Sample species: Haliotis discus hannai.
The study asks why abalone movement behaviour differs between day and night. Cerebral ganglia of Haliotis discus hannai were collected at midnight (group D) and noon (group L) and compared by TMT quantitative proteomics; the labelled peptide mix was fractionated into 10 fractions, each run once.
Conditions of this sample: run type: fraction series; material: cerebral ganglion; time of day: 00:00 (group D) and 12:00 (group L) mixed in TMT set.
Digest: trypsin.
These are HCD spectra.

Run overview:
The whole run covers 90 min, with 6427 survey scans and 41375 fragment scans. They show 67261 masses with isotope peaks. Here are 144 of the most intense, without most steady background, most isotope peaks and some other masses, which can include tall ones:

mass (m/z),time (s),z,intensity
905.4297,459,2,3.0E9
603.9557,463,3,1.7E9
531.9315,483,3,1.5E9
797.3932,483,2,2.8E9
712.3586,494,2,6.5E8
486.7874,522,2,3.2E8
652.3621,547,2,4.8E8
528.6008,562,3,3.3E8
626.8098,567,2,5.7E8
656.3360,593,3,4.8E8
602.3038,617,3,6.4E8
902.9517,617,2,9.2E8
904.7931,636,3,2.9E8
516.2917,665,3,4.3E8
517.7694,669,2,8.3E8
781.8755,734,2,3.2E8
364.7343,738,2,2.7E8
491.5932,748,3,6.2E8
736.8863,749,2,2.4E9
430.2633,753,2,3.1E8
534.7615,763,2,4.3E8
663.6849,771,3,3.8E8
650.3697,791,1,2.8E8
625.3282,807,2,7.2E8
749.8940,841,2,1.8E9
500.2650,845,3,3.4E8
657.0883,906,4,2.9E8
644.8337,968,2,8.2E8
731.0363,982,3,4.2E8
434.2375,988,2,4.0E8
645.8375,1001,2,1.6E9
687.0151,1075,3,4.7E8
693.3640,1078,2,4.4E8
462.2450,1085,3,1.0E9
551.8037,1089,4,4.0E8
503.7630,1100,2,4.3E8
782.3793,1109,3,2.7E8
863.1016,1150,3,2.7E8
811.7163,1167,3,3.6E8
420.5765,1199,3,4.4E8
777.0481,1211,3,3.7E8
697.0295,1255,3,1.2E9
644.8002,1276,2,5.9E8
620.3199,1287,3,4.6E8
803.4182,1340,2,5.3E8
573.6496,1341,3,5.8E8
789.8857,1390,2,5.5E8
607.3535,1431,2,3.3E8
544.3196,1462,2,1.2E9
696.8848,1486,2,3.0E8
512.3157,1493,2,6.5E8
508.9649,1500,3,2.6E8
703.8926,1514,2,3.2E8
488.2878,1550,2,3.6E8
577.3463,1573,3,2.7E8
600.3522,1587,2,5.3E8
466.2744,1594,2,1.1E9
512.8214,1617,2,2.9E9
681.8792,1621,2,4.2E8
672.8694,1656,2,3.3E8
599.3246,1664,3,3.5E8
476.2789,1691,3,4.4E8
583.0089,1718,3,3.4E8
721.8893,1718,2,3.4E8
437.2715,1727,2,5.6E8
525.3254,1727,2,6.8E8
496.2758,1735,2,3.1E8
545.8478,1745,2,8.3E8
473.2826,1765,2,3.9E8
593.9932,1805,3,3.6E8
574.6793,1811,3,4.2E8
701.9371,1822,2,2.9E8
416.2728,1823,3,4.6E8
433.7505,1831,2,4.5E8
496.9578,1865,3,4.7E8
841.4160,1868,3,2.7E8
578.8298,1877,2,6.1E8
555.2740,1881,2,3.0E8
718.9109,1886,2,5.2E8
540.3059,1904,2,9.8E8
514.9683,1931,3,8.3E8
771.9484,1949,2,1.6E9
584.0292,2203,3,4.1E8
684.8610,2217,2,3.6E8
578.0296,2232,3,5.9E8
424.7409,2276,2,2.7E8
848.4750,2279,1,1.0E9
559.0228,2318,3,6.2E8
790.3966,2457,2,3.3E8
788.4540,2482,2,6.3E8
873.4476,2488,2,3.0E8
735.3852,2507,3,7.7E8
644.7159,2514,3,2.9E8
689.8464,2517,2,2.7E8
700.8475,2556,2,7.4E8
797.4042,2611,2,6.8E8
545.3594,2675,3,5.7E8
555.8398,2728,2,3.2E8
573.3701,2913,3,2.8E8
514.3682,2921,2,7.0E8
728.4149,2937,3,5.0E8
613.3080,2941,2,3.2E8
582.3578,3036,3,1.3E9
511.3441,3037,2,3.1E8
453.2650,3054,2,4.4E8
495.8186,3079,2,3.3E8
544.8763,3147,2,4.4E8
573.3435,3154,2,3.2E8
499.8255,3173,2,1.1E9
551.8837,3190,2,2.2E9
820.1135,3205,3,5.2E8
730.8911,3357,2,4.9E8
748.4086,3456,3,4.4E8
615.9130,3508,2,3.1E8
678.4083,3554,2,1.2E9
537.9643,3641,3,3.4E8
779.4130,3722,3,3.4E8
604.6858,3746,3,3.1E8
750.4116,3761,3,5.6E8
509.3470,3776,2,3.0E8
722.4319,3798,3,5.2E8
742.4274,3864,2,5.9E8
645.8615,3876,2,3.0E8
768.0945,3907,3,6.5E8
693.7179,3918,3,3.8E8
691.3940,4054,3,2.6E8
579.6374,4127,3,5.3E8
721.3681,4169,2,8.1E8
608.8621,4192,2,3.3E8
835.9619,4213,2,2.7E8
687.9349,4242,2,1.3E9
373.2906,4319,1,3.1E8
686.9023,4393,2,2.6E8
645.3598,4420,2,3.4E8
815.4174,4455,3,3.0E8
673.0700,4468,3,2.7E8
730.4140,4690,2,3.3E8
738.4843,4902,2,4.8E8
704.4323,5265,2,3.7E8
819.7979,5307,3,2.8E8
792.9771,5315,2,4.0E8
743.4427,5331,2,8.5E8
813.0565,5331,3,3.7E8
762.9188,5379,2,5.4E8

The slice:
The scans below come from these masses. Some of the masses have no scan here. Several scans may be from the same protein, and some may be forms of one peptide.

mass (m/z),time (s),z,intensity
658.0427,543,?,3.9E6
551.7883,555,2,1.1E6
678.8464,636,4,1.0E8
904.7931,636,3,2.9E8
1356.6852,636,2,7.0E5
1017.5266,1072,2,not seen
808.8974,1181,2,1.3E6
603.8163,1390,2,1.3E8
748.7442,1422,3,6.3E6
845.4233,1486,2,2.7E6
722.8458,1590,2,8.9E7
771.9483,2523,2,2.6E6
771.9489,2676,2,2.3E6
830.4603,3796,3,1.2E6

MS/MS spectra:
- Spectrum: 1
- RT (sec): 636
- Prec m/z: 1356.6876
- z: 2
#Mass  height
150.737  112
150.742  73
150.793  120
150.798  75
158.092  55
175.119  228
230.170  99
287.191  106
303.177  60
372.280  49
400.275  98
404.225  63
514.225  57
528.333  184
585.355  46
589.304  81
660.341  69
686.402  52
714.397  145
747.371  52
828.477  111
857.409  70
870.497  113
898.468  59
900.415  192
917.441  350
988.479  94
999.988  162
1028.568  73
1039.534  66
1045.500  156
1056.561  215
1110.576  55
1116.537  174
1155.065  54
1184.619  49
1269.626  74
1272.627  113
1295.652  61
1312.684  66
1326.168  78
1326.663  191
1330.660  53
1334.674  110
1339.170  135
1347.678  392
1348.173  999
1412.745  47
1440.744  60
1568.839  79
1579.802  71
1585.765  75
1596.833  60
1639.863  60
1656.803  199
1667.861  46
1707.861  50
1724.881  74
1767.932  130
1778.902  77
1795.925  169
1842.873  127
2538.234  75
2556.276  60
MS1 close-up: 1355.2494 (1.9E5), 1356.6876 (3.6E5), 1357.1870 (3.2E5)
Interpretation: [TMT6plex]-GLQGERGEAGQQGVAGAP[Oxidation]GSAGQTGAR
Assignment confidence: 75%
Other possibilities: anything else 25%
From: Type I collagen (A0A3G1ZIU1, Haliotis discus), if the peptide is right
Fragment annotation:
mz,ion
1348.173,parent-NH3++
1347.678,parent-H2O++
917.441,y10
175.119,y1
1056.561,b8
1656.803,y19
900.415,y10-NH3
528.333,b3
1116.537,y13
1795.925,b17
999.988,y22++
1045.500,y12
714.397,b5
1767.932,a17
1842.873,y21
870.497,b6
1272.627,y15
287.191,b1
230.170,cleaved tag
400.275,b2
988.479,y11
589.304,y6
1568.839,a14
1778.902,b17-NH3
2538.234,b26
1585.765,y18
1724.881,b16
1269.626,b26++
1028.568,a8
1579.802,b14-NH3
660.341,y7
1312.684,b11
1039.534,b8-NH3
404.225,y4
1295.652,b11-NH3
303.177,y3
1596.833,b14
1639.863,a15
1440.744,b12
898.468,b17++
514.225,internal-P[Oxidation]GSAGQ
1110.576,b9-NH3
158.092,y1-NH3
1155.065,b23++
747.371,y8
686.402,a5
1707.861,b16-NH3
372.280,a2
1184.619,b10
1412.745,a12
585.355,b4
1667.861,b15

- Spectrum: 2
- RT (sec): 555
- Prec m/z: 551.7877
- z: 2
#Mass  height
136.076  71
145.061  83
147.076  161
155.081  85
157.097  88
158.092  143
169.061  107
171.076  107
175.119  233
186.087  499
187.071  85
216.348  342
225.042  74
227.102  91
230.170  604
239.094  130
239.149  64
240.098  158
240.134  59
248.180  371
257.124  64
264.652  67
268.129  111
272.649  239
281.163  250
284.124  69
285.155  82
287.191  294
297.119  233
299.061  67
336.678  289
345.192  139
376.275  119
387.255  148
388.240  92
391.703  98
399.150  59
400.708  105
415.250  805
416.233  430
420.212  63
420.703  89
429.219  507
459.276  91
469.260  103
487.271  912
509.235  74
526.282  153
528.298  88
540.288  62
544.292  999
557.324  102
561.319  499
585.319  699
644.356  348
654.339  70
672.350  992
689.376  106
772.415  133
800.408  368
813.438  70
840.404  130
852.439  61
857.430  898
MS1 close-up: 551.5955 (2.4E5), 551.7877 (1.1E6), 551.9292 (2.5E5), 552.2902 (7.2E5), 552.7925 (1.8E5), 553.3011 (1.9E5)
Interpretation: [TMT6plex]-GEAGQQGVAG
Assignment confidence: 99%
Other possibilities: nothing close
From: Type I collagen (A0A3G1ZIU1, Haliotis discus)
Fragment annotation:
mz,ion
544.292,b4
672.350,b5
487.271,b3
857.430,b7
230.170,cleaved tag
416.233,b2
800.408,b6
644.356,a5
287.191,b1
147.076,y2
526.282,b4-H2O
772.415,a6
840.404,b7-NH3
469.260,b3-H2O
388.240,a2
459.276,a3
285.155,y4-H2O
654.339,b5-H2O
257.124,internal-AGQ

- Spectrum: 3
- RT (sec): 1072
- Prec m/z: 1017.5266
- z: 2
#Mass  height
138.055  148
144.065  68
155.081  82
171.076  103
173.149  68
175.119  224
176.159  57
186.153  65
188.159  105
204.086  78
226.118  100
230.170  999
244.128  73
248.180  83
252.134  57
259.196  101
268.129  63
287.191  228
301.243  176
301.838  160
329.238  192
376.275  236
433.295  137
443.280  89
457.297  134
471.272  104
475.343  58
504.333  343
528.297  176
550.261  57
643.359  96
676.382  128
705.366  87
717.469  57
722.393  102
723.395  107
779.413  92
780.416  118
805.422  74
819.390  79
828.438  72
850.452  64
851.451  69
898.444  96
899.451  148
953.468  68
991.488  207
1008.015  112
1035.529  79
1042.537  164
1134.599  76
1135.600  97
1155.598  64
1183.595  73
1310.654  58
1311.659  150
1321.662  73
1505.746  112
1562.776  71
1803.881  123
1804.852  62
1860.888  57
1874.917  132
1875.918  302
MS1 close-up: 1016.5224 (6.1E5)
Interpretation: [TMT6plex]-GPSGPSGEVGQAGPPGPAGAR as its M+2 isotope
Assignment confidence: 90%
Other possibilities: nothing close
From: Type I collagen (A0A3G1ZIU1, Haliotis discus)
Fragment annotation:
mz,ion
230.170,cleaved tag
287.191,b1
175.119,y1
528.297,b4
1311.659,b13 13C
899.451,b8 13C
780.416,y9 13C
1008.015,parent-NH3++
723.395,y8 13C
471.272,b3
722.393,y8
259.196,a1
226.118,internal-AGP
1135.600,y13 13C
898.444,b8
779.413,y9
443.280,a3
705.366,y8-NH3
1035.529,y12
1134.599,y13
851.451,y10 13C
850.452,y10
1310.654,b13
252.134,internal-GPP

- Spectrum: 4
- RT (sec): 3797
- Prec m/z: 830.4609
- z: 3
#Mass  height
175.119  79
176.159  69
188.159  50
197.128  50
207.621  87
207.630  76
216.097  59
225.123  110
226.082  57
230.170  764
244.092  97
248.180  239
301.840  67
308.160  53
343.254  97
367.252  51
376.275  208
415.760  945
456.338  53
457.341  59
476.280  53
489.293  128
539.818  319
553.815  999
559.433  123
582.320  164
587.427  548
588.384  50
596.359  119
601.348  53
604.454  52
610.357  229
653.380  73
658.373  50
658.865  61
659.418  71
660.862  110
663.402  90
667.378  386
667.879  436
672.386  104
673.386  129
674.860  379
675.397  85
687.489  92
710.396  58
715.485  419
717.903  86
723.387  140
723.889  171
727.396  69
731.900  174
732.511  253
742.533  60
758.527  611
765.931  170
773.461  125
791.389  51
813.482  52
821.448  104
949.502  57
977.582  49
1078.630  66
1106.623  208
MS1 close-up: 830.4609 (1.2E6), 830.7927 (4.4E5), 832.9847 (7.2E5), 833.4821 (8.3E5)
Interpretation: [TMT6plex]-NPGSVGPIGPPGPPGFPGSSGAK[TMT6plex]
Assignment confidence: 60%
Other possibilities: [TMT6plex]-PDHLFTGLIGGTNNRAPGVPAR 15%; anything else 25%
The evidence is split between these peptides.
From: Type I collagen (A0A3G1ZIU1, Haliotis discus), if the peptide is right
Fragment annotation under the best match:
mz,ion
230.170,cleaved tag
376.275,y1
723.387,b6-H2O
821.448,b7-NH3

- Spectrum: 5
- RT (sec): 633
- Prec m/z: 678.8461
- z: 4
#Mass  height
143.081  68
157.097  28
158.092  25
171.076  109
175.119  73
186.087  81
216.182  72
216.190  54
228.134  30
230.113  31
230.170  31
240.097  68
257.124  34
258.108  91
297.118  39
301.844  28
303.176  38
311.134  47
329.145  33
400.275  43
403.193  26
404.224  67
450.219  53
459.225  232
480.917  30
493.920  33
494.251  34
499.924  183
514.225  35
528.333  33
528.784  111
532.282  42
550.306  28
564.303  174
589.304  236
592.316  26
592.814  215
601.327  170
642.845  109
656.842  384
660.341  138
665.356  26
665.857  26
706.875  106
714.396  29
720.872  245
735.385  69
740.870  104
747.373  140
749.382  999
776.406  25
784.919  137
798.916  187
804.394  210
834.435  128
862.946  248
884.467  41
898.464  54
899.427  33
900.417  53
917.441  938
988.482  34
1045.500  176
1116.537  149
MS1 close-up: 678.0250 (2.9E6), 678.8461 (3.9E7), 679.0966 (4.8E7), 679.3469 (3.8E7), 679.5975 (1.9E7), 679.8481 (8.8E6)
Interpretation: [TMT6plex]-GLQGERGEAGQQGVAGAP[Oxidation]GSAGQTGAR
Assignment confidence: 90%
Other possibilities: nothing close
From: Type I collagen (A0A3G1ZIU1, Haliotis discus)
Fragment annotation:
mz,ion
749.382,b13++
917.441,y10
656.842,b11++
862.946,b16++
720.872,b12++
589.304,y6
459.225,y10++
592.814,b10++
804.394,y9
798.916,b14++
1045.500,y12
564.303,b9++
1116.537,y13
747.373,y8
660.341,y7
834.435,b15++
528.784,b8++
171.076,internal-P[Oxidation]G
740.870,b13-NH3++
258.108,internal-GEA
186.087,internal-QG
175.119,y1
143.081,internal-P[Oxidation]G-CO
240.097,internal-GEA-H2O
404.224,y4
898.464,b17++
450.219,y10-H2O++
900.417,y10-NH3
400.275,b2
532.282,y5
303.176,y3
514.225,internal-P[Oxidation]GSAGQ
988.482,y11
257.124,internal-QQ
528.333,b3
899.427,y10-H2O
329.145,internal-AP[Oxidation]GS
230.113,internal-QT
230.170,cleaved tag
228.134,internal-GVA
714.396,b5
157.097,internal-GV
158.092,y1-NH3

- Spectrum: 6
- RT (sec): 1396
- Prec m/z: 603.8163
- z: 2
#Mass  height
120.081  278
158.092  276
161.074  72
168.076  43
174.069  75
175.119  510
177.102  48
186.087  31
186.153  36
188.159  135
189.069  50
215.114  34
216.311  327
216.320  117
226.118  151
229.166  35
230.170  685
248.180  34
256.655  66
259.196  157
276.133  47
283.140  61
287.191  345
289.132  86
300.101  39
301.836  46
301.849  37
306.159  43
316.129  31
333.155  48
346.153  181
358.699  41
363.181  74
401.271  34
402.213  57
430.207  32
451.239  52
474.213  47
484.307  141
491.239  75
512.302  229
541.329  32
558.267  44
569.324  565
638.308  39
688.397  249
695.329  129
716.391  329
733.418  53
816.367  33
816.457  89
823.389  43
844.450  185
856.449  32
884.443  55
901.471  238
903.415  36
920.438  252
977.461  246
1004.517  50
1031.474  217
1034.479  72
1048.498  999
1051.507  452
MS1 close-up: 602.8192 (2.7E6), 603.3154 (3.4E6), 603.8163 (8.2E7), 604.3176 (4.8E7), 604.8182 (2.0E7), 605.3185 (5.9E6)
Interpretation: [TMT6plex]-GPQGFQGMR
Assignment confidence: 99%
Other possibilities: nothing close
From: Type I collagen (A0A3G1ZIU1, Haliotis discus)
Fragment annotation:
mz,ion
230.170,cleaved tag
569.324,b4
175.119,y1
287.191,b1
716.391,b5
120.081,imm(F)
158.092,y1-NH3
920.438,y8
688.397,a5
901.471,b7
512.302,b3
844.450,b6
346.153,y3-NH3
259.196,a1
226.118,internal-PQ
484.307,a3
695.329,y6
816.457,a6
289.132,y2-NH3
491.239,y4
363.181,y3
161.074,internal-GM-CO
283.140,internal-PQG
884.443,b7-NH3
189.069,internal-GM
333.155,internal-QGF
474.213,y4-NH3
276.133,internal-FQ
558.267,internal-PQGFQ
306.159,y2
823.389,y7
638.308,y5
903.415,y8-NH3
430.207,internal-PQGF
541.329,a4
186.087,internal-QG

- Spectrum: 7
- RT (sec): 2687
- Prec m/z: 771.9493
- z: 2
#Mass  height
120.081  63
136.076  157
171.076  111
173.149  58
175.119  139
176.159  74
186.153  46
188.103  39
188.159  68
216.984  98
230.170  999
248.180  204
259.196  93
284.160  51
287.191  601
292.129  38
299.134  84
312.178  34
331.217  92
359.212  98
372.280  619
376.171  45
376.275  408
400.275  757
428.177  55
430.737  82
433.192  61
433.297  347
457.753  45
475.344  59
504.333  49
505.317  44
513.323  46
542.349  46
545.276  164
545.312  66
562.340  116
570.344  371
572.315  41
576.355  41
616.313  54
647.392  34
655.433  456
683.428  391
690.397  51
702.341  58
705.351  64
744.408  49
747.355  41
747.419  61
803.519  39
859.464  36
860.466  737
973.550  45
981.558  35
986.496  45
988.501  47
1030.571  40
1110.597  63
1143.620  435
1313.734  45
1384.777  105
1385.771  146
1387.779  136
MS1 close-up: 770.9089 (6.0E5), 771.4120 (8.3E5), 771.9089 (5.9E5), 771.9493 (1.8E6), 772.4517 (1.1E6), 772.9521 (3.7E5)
Interpretation: [TMT6plex]-GLP[Oxidation]GLP[Oxidation]GQEGK[TMT6plex]
Assignment confidence: 90%
Other possibilities: nothing close
From: Type I collagen (A0A3G1ZIU1, Haliotis discus)
Fragment annotation:
mz,ion
230.170,cleaved tag
400.275,b2
860.466,y6
372.280,a2
287.191,b1
655.433,a5
1143.620,y9
376.275,y1
683.428,b5
570.344,b4
433.297,y2
562.340,y3
171.076,internal-P[Oxidation]G
259.196,a1
299.134,internal-P[Oxidation]GQ
430.737,y6++
545.312,y3-NH3
1110.597,b9
747.419,y5
428.177,internal-P[Oxidation]GQE
284.160,internal-LP[Oxidation]G
690.397,y4
513.323,b3
542.349,a4
973.550,y7
572.315,y9++
1030.571,y8
981.558,b8

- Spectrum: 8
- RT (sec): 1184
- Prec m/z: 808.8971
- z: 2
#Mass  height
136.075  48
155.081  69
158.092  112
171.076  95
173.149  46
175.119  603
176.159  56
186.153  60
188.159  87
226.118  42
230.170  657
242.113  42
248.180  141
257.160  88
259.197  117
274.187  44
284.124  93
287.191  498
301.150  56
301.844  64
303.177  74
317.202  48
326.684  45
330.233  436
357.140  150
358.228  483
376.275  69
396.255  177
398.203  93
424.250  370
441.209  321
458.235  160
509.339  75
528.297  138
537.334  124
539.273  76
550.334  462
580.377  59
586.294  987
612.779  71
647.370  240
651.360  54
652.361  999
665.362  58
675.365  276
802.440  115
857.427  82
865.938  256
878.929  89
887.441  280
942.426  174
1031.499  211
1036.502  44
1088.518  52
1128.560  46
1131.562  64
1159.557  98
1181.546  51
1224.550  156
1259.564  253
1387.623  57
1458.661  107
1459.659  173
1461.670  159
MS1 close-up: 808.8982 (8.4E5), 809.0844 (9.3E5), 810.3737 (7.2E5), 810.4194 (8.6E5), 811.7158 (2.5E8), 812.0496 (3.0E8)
Interpretation: [TMT6plex]-GAP[Oxidation]GFP[Oxidation]GADGAPGER
Assignment confidence: 75%
Other possibilities: anything else 25%
From: Type I collagen (A0A3G1ZIU1, Haliotis discus), if the peptide is right
Fragment annotation:
mz,ion
586.294,y6
230.170,cleaved tag
175.119,y1
287.191,b1
358.228,b2
330.233,a2
441.209,y4-NH3
675.365,b5
1259.564,y13
647.370,a5
1031.499,b9
942.426,y10
458.235,y4
357.140,internal-P[Oxidation]GAD
528.297,b4
259.197,a1
158.092,y1-NH3
1159.557,b11
171.076,internal-P[Oxidation]G
284.124,internal-PGE
155.081,internal-PG
1131.562,a11
1088.518,b10
226.118,internal-GAP
242.113,internal-AP[Oxidation]G

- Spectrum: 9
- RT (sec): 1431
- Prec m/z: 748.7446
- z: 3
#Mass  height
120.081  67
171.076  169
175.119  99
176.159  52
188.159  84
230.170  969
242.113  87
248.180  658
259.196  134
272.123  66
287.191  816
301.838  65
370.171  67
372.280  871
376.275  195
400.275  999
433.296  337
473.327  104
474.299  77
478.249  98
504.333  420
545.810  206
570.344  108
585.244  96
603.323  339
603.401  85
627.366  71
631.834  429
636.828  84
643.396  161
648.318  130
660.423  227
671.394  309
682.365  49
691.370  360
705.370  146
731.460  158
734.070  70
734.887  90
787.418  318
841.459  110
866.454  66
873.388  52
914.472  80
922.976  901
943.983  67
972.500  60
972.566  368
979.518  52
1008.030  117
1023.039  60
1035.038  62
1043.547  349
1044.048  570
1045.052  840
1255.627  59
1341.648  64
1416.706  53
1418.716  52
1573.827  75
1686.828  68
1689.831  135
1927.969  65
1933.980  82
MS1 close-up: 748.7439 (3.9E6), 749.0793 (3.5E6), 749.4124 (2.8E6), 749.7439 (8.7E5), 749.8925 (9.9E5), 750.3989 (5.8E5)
Interpretation: [TMT6plex]-GLP[Oxidation]GTP[Oxidation]GMSGRP[Oxidation]GAAGVAGK[TMT6plex]
Assignment confidence: 75%
Other possibilities: anything else 25%
From: Type I collagen (A0A3G1ZIU1, Haliotis discus), if the peptide is right
Fragment annotation:
mz,ion
400.275,b2
230.170,cleaved tag
922.976,y18++
372.280,a2
287.191,b1
504.333,y3
972.566,y9
433.296,y2
787.418,y15++
671.394,b5
660.423,y5
376.275,y1
171.076,internal-P[Oxidation]G
643.396,y5-NH3
731.460,y6
259.196,a1
841.459,b7
570.344,b4
242.113,internal-P[Oxidation]GA
603.401,y4
636.828,b11++
1573.827,y15
370.171,internal-P[Oxidation]GAAG
866.454,y17++
272.123,internal-P[Oxidation]GT
972.500,b8
1255.627,b11-NH3
979.518,y19++

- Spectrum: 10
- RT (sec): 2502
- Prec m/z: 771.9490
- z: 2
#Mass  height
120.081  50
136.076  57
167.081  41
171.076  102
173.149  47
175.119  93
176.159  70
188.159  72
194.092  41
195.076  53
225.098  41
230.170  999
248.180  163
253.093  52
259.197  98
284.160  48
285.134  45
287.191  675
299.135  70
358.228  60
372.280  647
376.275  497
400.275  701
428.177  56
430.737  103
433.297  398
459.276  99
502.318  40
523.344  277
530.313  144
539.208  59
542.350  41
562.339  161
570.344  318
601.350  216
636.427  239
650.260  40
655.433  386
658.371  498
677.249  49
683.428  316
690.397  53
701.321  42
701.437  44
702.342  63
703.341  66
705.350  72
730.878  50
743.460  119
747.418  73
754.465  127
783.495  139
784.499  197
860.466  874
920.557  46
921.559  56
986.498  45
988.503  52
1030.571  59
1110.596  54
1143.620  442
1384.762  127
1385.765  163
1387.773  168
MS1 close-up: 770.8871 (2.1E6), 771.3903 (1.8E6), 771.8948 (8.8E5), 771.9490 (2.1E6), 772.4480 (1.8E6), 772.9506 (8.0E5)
Same precursor as scan 7, but 3 min earlier. The peaks in common include scan 7's y2, y3, y4, y5, y6, y6++, y8 and y9.
Interpretation: [TMT6plex]-GLP[Oxidation]GLP[Oxidation]GQEGK[TMT6plex]
Assignment confidence: 90%
Other possibilities: nothing close
From: Type I collagen (A0A3G1ZIU1, Haliotis discus)
Fragment annotation:
mz,ion
230.170,cleaved tag
860.466,y6
400.275,b2
287.191,b1
372.280,a2
376.275,y1
1143.620,y9
433.297,y2
655.433,a5
570.344,b4
683.428,b5
562.339,y3
430.737,y6++
171.076,internal-P[Oxidation]G
259.197,a1
747.418,y5
299.135,internal-P[Oxidation]GQ
1030.571,y8
428.177,internal-P[Oxidation]GQE
1110.596,b9
690.397,y4
284.160,internal-LP[Oxidation]G
542.350,a4

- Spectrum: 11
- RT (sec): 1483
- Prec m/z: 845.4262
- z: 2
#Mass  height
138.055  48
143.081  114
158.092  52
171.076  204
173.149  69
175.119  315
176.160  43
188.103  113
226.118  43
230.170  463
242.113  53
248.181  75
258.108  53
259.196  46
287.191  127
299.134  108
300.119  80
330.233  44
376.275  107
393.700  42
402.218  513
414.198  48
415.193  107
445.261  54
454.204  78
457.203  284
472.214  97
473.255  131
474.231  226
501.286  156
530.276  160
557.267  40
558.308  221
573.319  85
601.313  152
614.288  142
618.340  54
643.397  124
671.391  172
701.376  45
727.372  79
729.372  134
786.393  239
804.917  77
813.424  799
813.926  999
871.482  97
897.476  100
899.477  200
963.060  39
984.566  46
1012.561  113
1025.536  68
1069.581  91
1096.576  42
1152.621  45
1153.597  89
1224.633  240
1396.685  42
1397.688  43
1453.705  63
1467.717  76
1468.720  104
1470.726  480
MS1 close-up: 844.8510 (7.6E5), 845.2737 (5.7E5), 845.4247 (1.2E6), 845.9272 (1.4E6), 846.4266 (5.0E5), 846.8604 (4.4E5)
Interpretation: [TMT6plex]-GDAGAQGLIGM[Oxidation]P[Oxidation]GER
Assignment confidence: 70%
Other possibilities: anything else 30%
From: Type I collagen (A0A3G1ZIU1, Haliotis discus), if the peptide is right
Fragment annotation:
mz,ion
813.926,parent-CH4SO++ 13C
813.424,parent-CH4SO++
402.218,b2
230.170,cleaved tag
175.119,y1
457.203,y4-NH3
1224.633,y13-CH4SO
786.393,b7
474.231,y4
899.477,b8
530.276,b4
601.313,b5
614.288,y6-CH4SO
729.372,b6
473.255,b3
287.191,b1
1012.561,b9
897.476,y9-CH4SO
871.482,a8
1069.581,b10
1153.597,y12-CH4SO
573.319,a5
300.119,internal-P[Oxidation]GE
727.372,y7-CH4SO
1025.536,y10-CH4SO
445.261,a3
158.092,y1-NH3
259.196,a1
984.566,a9
1152.621,b11-CH4SO
701.376,a6
1096.576,y11-CH4SO
557.267,y5-CH4SO

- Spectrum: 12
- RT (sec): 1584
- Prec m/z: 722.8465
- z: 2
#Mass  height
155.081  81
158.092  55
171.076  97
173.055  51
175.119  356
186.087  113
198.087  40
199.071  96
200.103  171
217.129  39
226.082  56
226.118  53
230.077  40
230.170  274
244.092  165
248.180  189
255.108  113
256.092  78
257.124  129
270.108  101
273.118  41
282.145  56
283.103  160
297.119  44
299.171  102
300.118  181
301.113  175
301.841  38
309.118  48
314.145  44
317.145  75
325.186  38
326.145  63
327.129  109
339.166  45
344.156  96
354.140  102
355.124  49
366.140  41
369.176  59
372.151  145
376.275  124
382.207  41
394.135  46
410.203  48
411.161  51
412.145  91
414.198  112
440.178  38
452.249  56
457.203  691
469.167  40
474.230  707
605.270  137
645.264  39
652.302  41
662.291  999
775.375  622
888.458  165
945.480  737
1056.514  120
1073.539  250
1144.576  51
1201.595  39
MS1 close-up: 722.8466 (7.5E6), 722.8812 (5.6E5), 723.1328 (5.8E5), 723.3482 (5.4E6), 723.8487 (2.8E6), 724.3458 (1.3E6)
Interpretation: GDAGAQGLIGMP[Oxidation]GER
Assignment confidence: 99%
Other possibilities: nothing close
From: Type I collagen (A0A3G1ZIU1, Haliotis discus)
Fragment annotation:
mz,ion
662.291,y6
945.480,y9
474.230,y4
457.203,y4-NH3
775.375,y7
175.119,y1
1073.539,y10
300.118,internal-P[Oxidation]GE
301.113,b4
200.103,internal-AQ
888.458,y8
244.092,b3
283.103,b4-H2O
372.151,b5
605.270,y5
257.124,internal-GAQ
1056.514,y10-NH3
186.087,internal-QG
354.140,b5-H2O
299.171,internal-QGL
171.076,internal-P[Oxidation]G
344.156,y3-NH3
226.082,b3-H2O
158.092,y1-NH3
173.055,b2
1144.576,y11
314.145,internal-GAQG
273.118,a4
652.302,b8-H2O
645.264,y6-NH3
1201.595,y12

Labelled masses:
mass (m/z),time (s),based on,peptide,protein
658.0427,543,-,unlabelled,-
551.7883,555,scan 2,[TMT6plex]-GEAGQQGVAG,Type I collagen (A0A3G1ZIU1)
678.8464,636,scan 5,[TMT6plex]-GLQGERGEAGQQGVAGAP[Oxidation]GSAGQTGAR,Type I collagen (A0A3G1ZIU1)
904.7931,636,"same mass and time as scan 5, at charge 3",[TMT6plex]-GLQGERGEAGQQGVAGAP[Oxidation]GSAGQTGAR,Type I collagen (A0A3G1ZIU1)
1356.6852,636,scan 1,[TMT6plex]-GLQGERGEAGQQGVAGAP[Oxidation]GSAGQTGAR (uncertain),"Type I collagen (A0A3G1ZIU1), if the peptide is right"
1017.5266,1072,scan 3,[TMT6plex]-GPSGPSGEVGQAGPPGPAGAR as its M+2 isotope,Type I collagen (A0A3G1ZIU1)
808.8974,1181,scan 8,[TMT6plex]-GAP[Oxidation]GFP[Oxidation]GADGAPGER (uncertain),"Type I collagen (A0A3G1ZIU1), if the peptide is right"
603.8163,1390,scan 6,[TMT6plex]-GPQGFQGMR,Type I collagen (A0A3G1ZIU1)
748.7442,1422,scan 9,[TMT6plex]-GLP[Oxidation]GTP[Oxidation]GMSGRP[Oxidation]GAAGVAGK[TMT6plex] (uncertain),"Type I collagen (A0A3G1ZIU1), if the peptide is right"
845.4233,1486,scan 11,[TMT6plex]-GDAGAQGLIGM[Oxidation]P[Oxidation]GER (uncertain),"Type I collagen (A0A3G1ZIU1), if the peptide is right"
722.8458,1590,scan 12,GDAGAQGLIGMP[Oxidation]GER,Type I collagen (A0A3G1ZIU1)
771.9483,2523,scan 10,[TMT6plex]-GLP[Oxidation]GLP[Oxidation]GQEGK[TMT6plex],Type I collagen (A0A3G1ZIU1)
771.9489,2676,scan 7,[TMT6plex]-GLP[Oxidation]GLP[Oxidation]GQEGK[TMT6plex],Type I collagen (A0A3G1ZIU1)
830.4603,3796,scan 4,[TMT6plex]-NPGSVGPIGPPGPPGFPGSSGAK[TMT6plex] (uncertain),"Type I collagen (A0A3G1ZIU1), if the peptide is right"

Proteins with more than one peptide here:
- Scans 2, 3, 5, 6, 7, 10 and 12: 6 peptides of Type I collagen (A0A3G1ZIU1, Haliotis discus). These scans cover residues 133-141, 394-404, 448-474 and 634-669 of its 1378 residues. Scans 1, 4, 8, 9 and 11 may belong here too.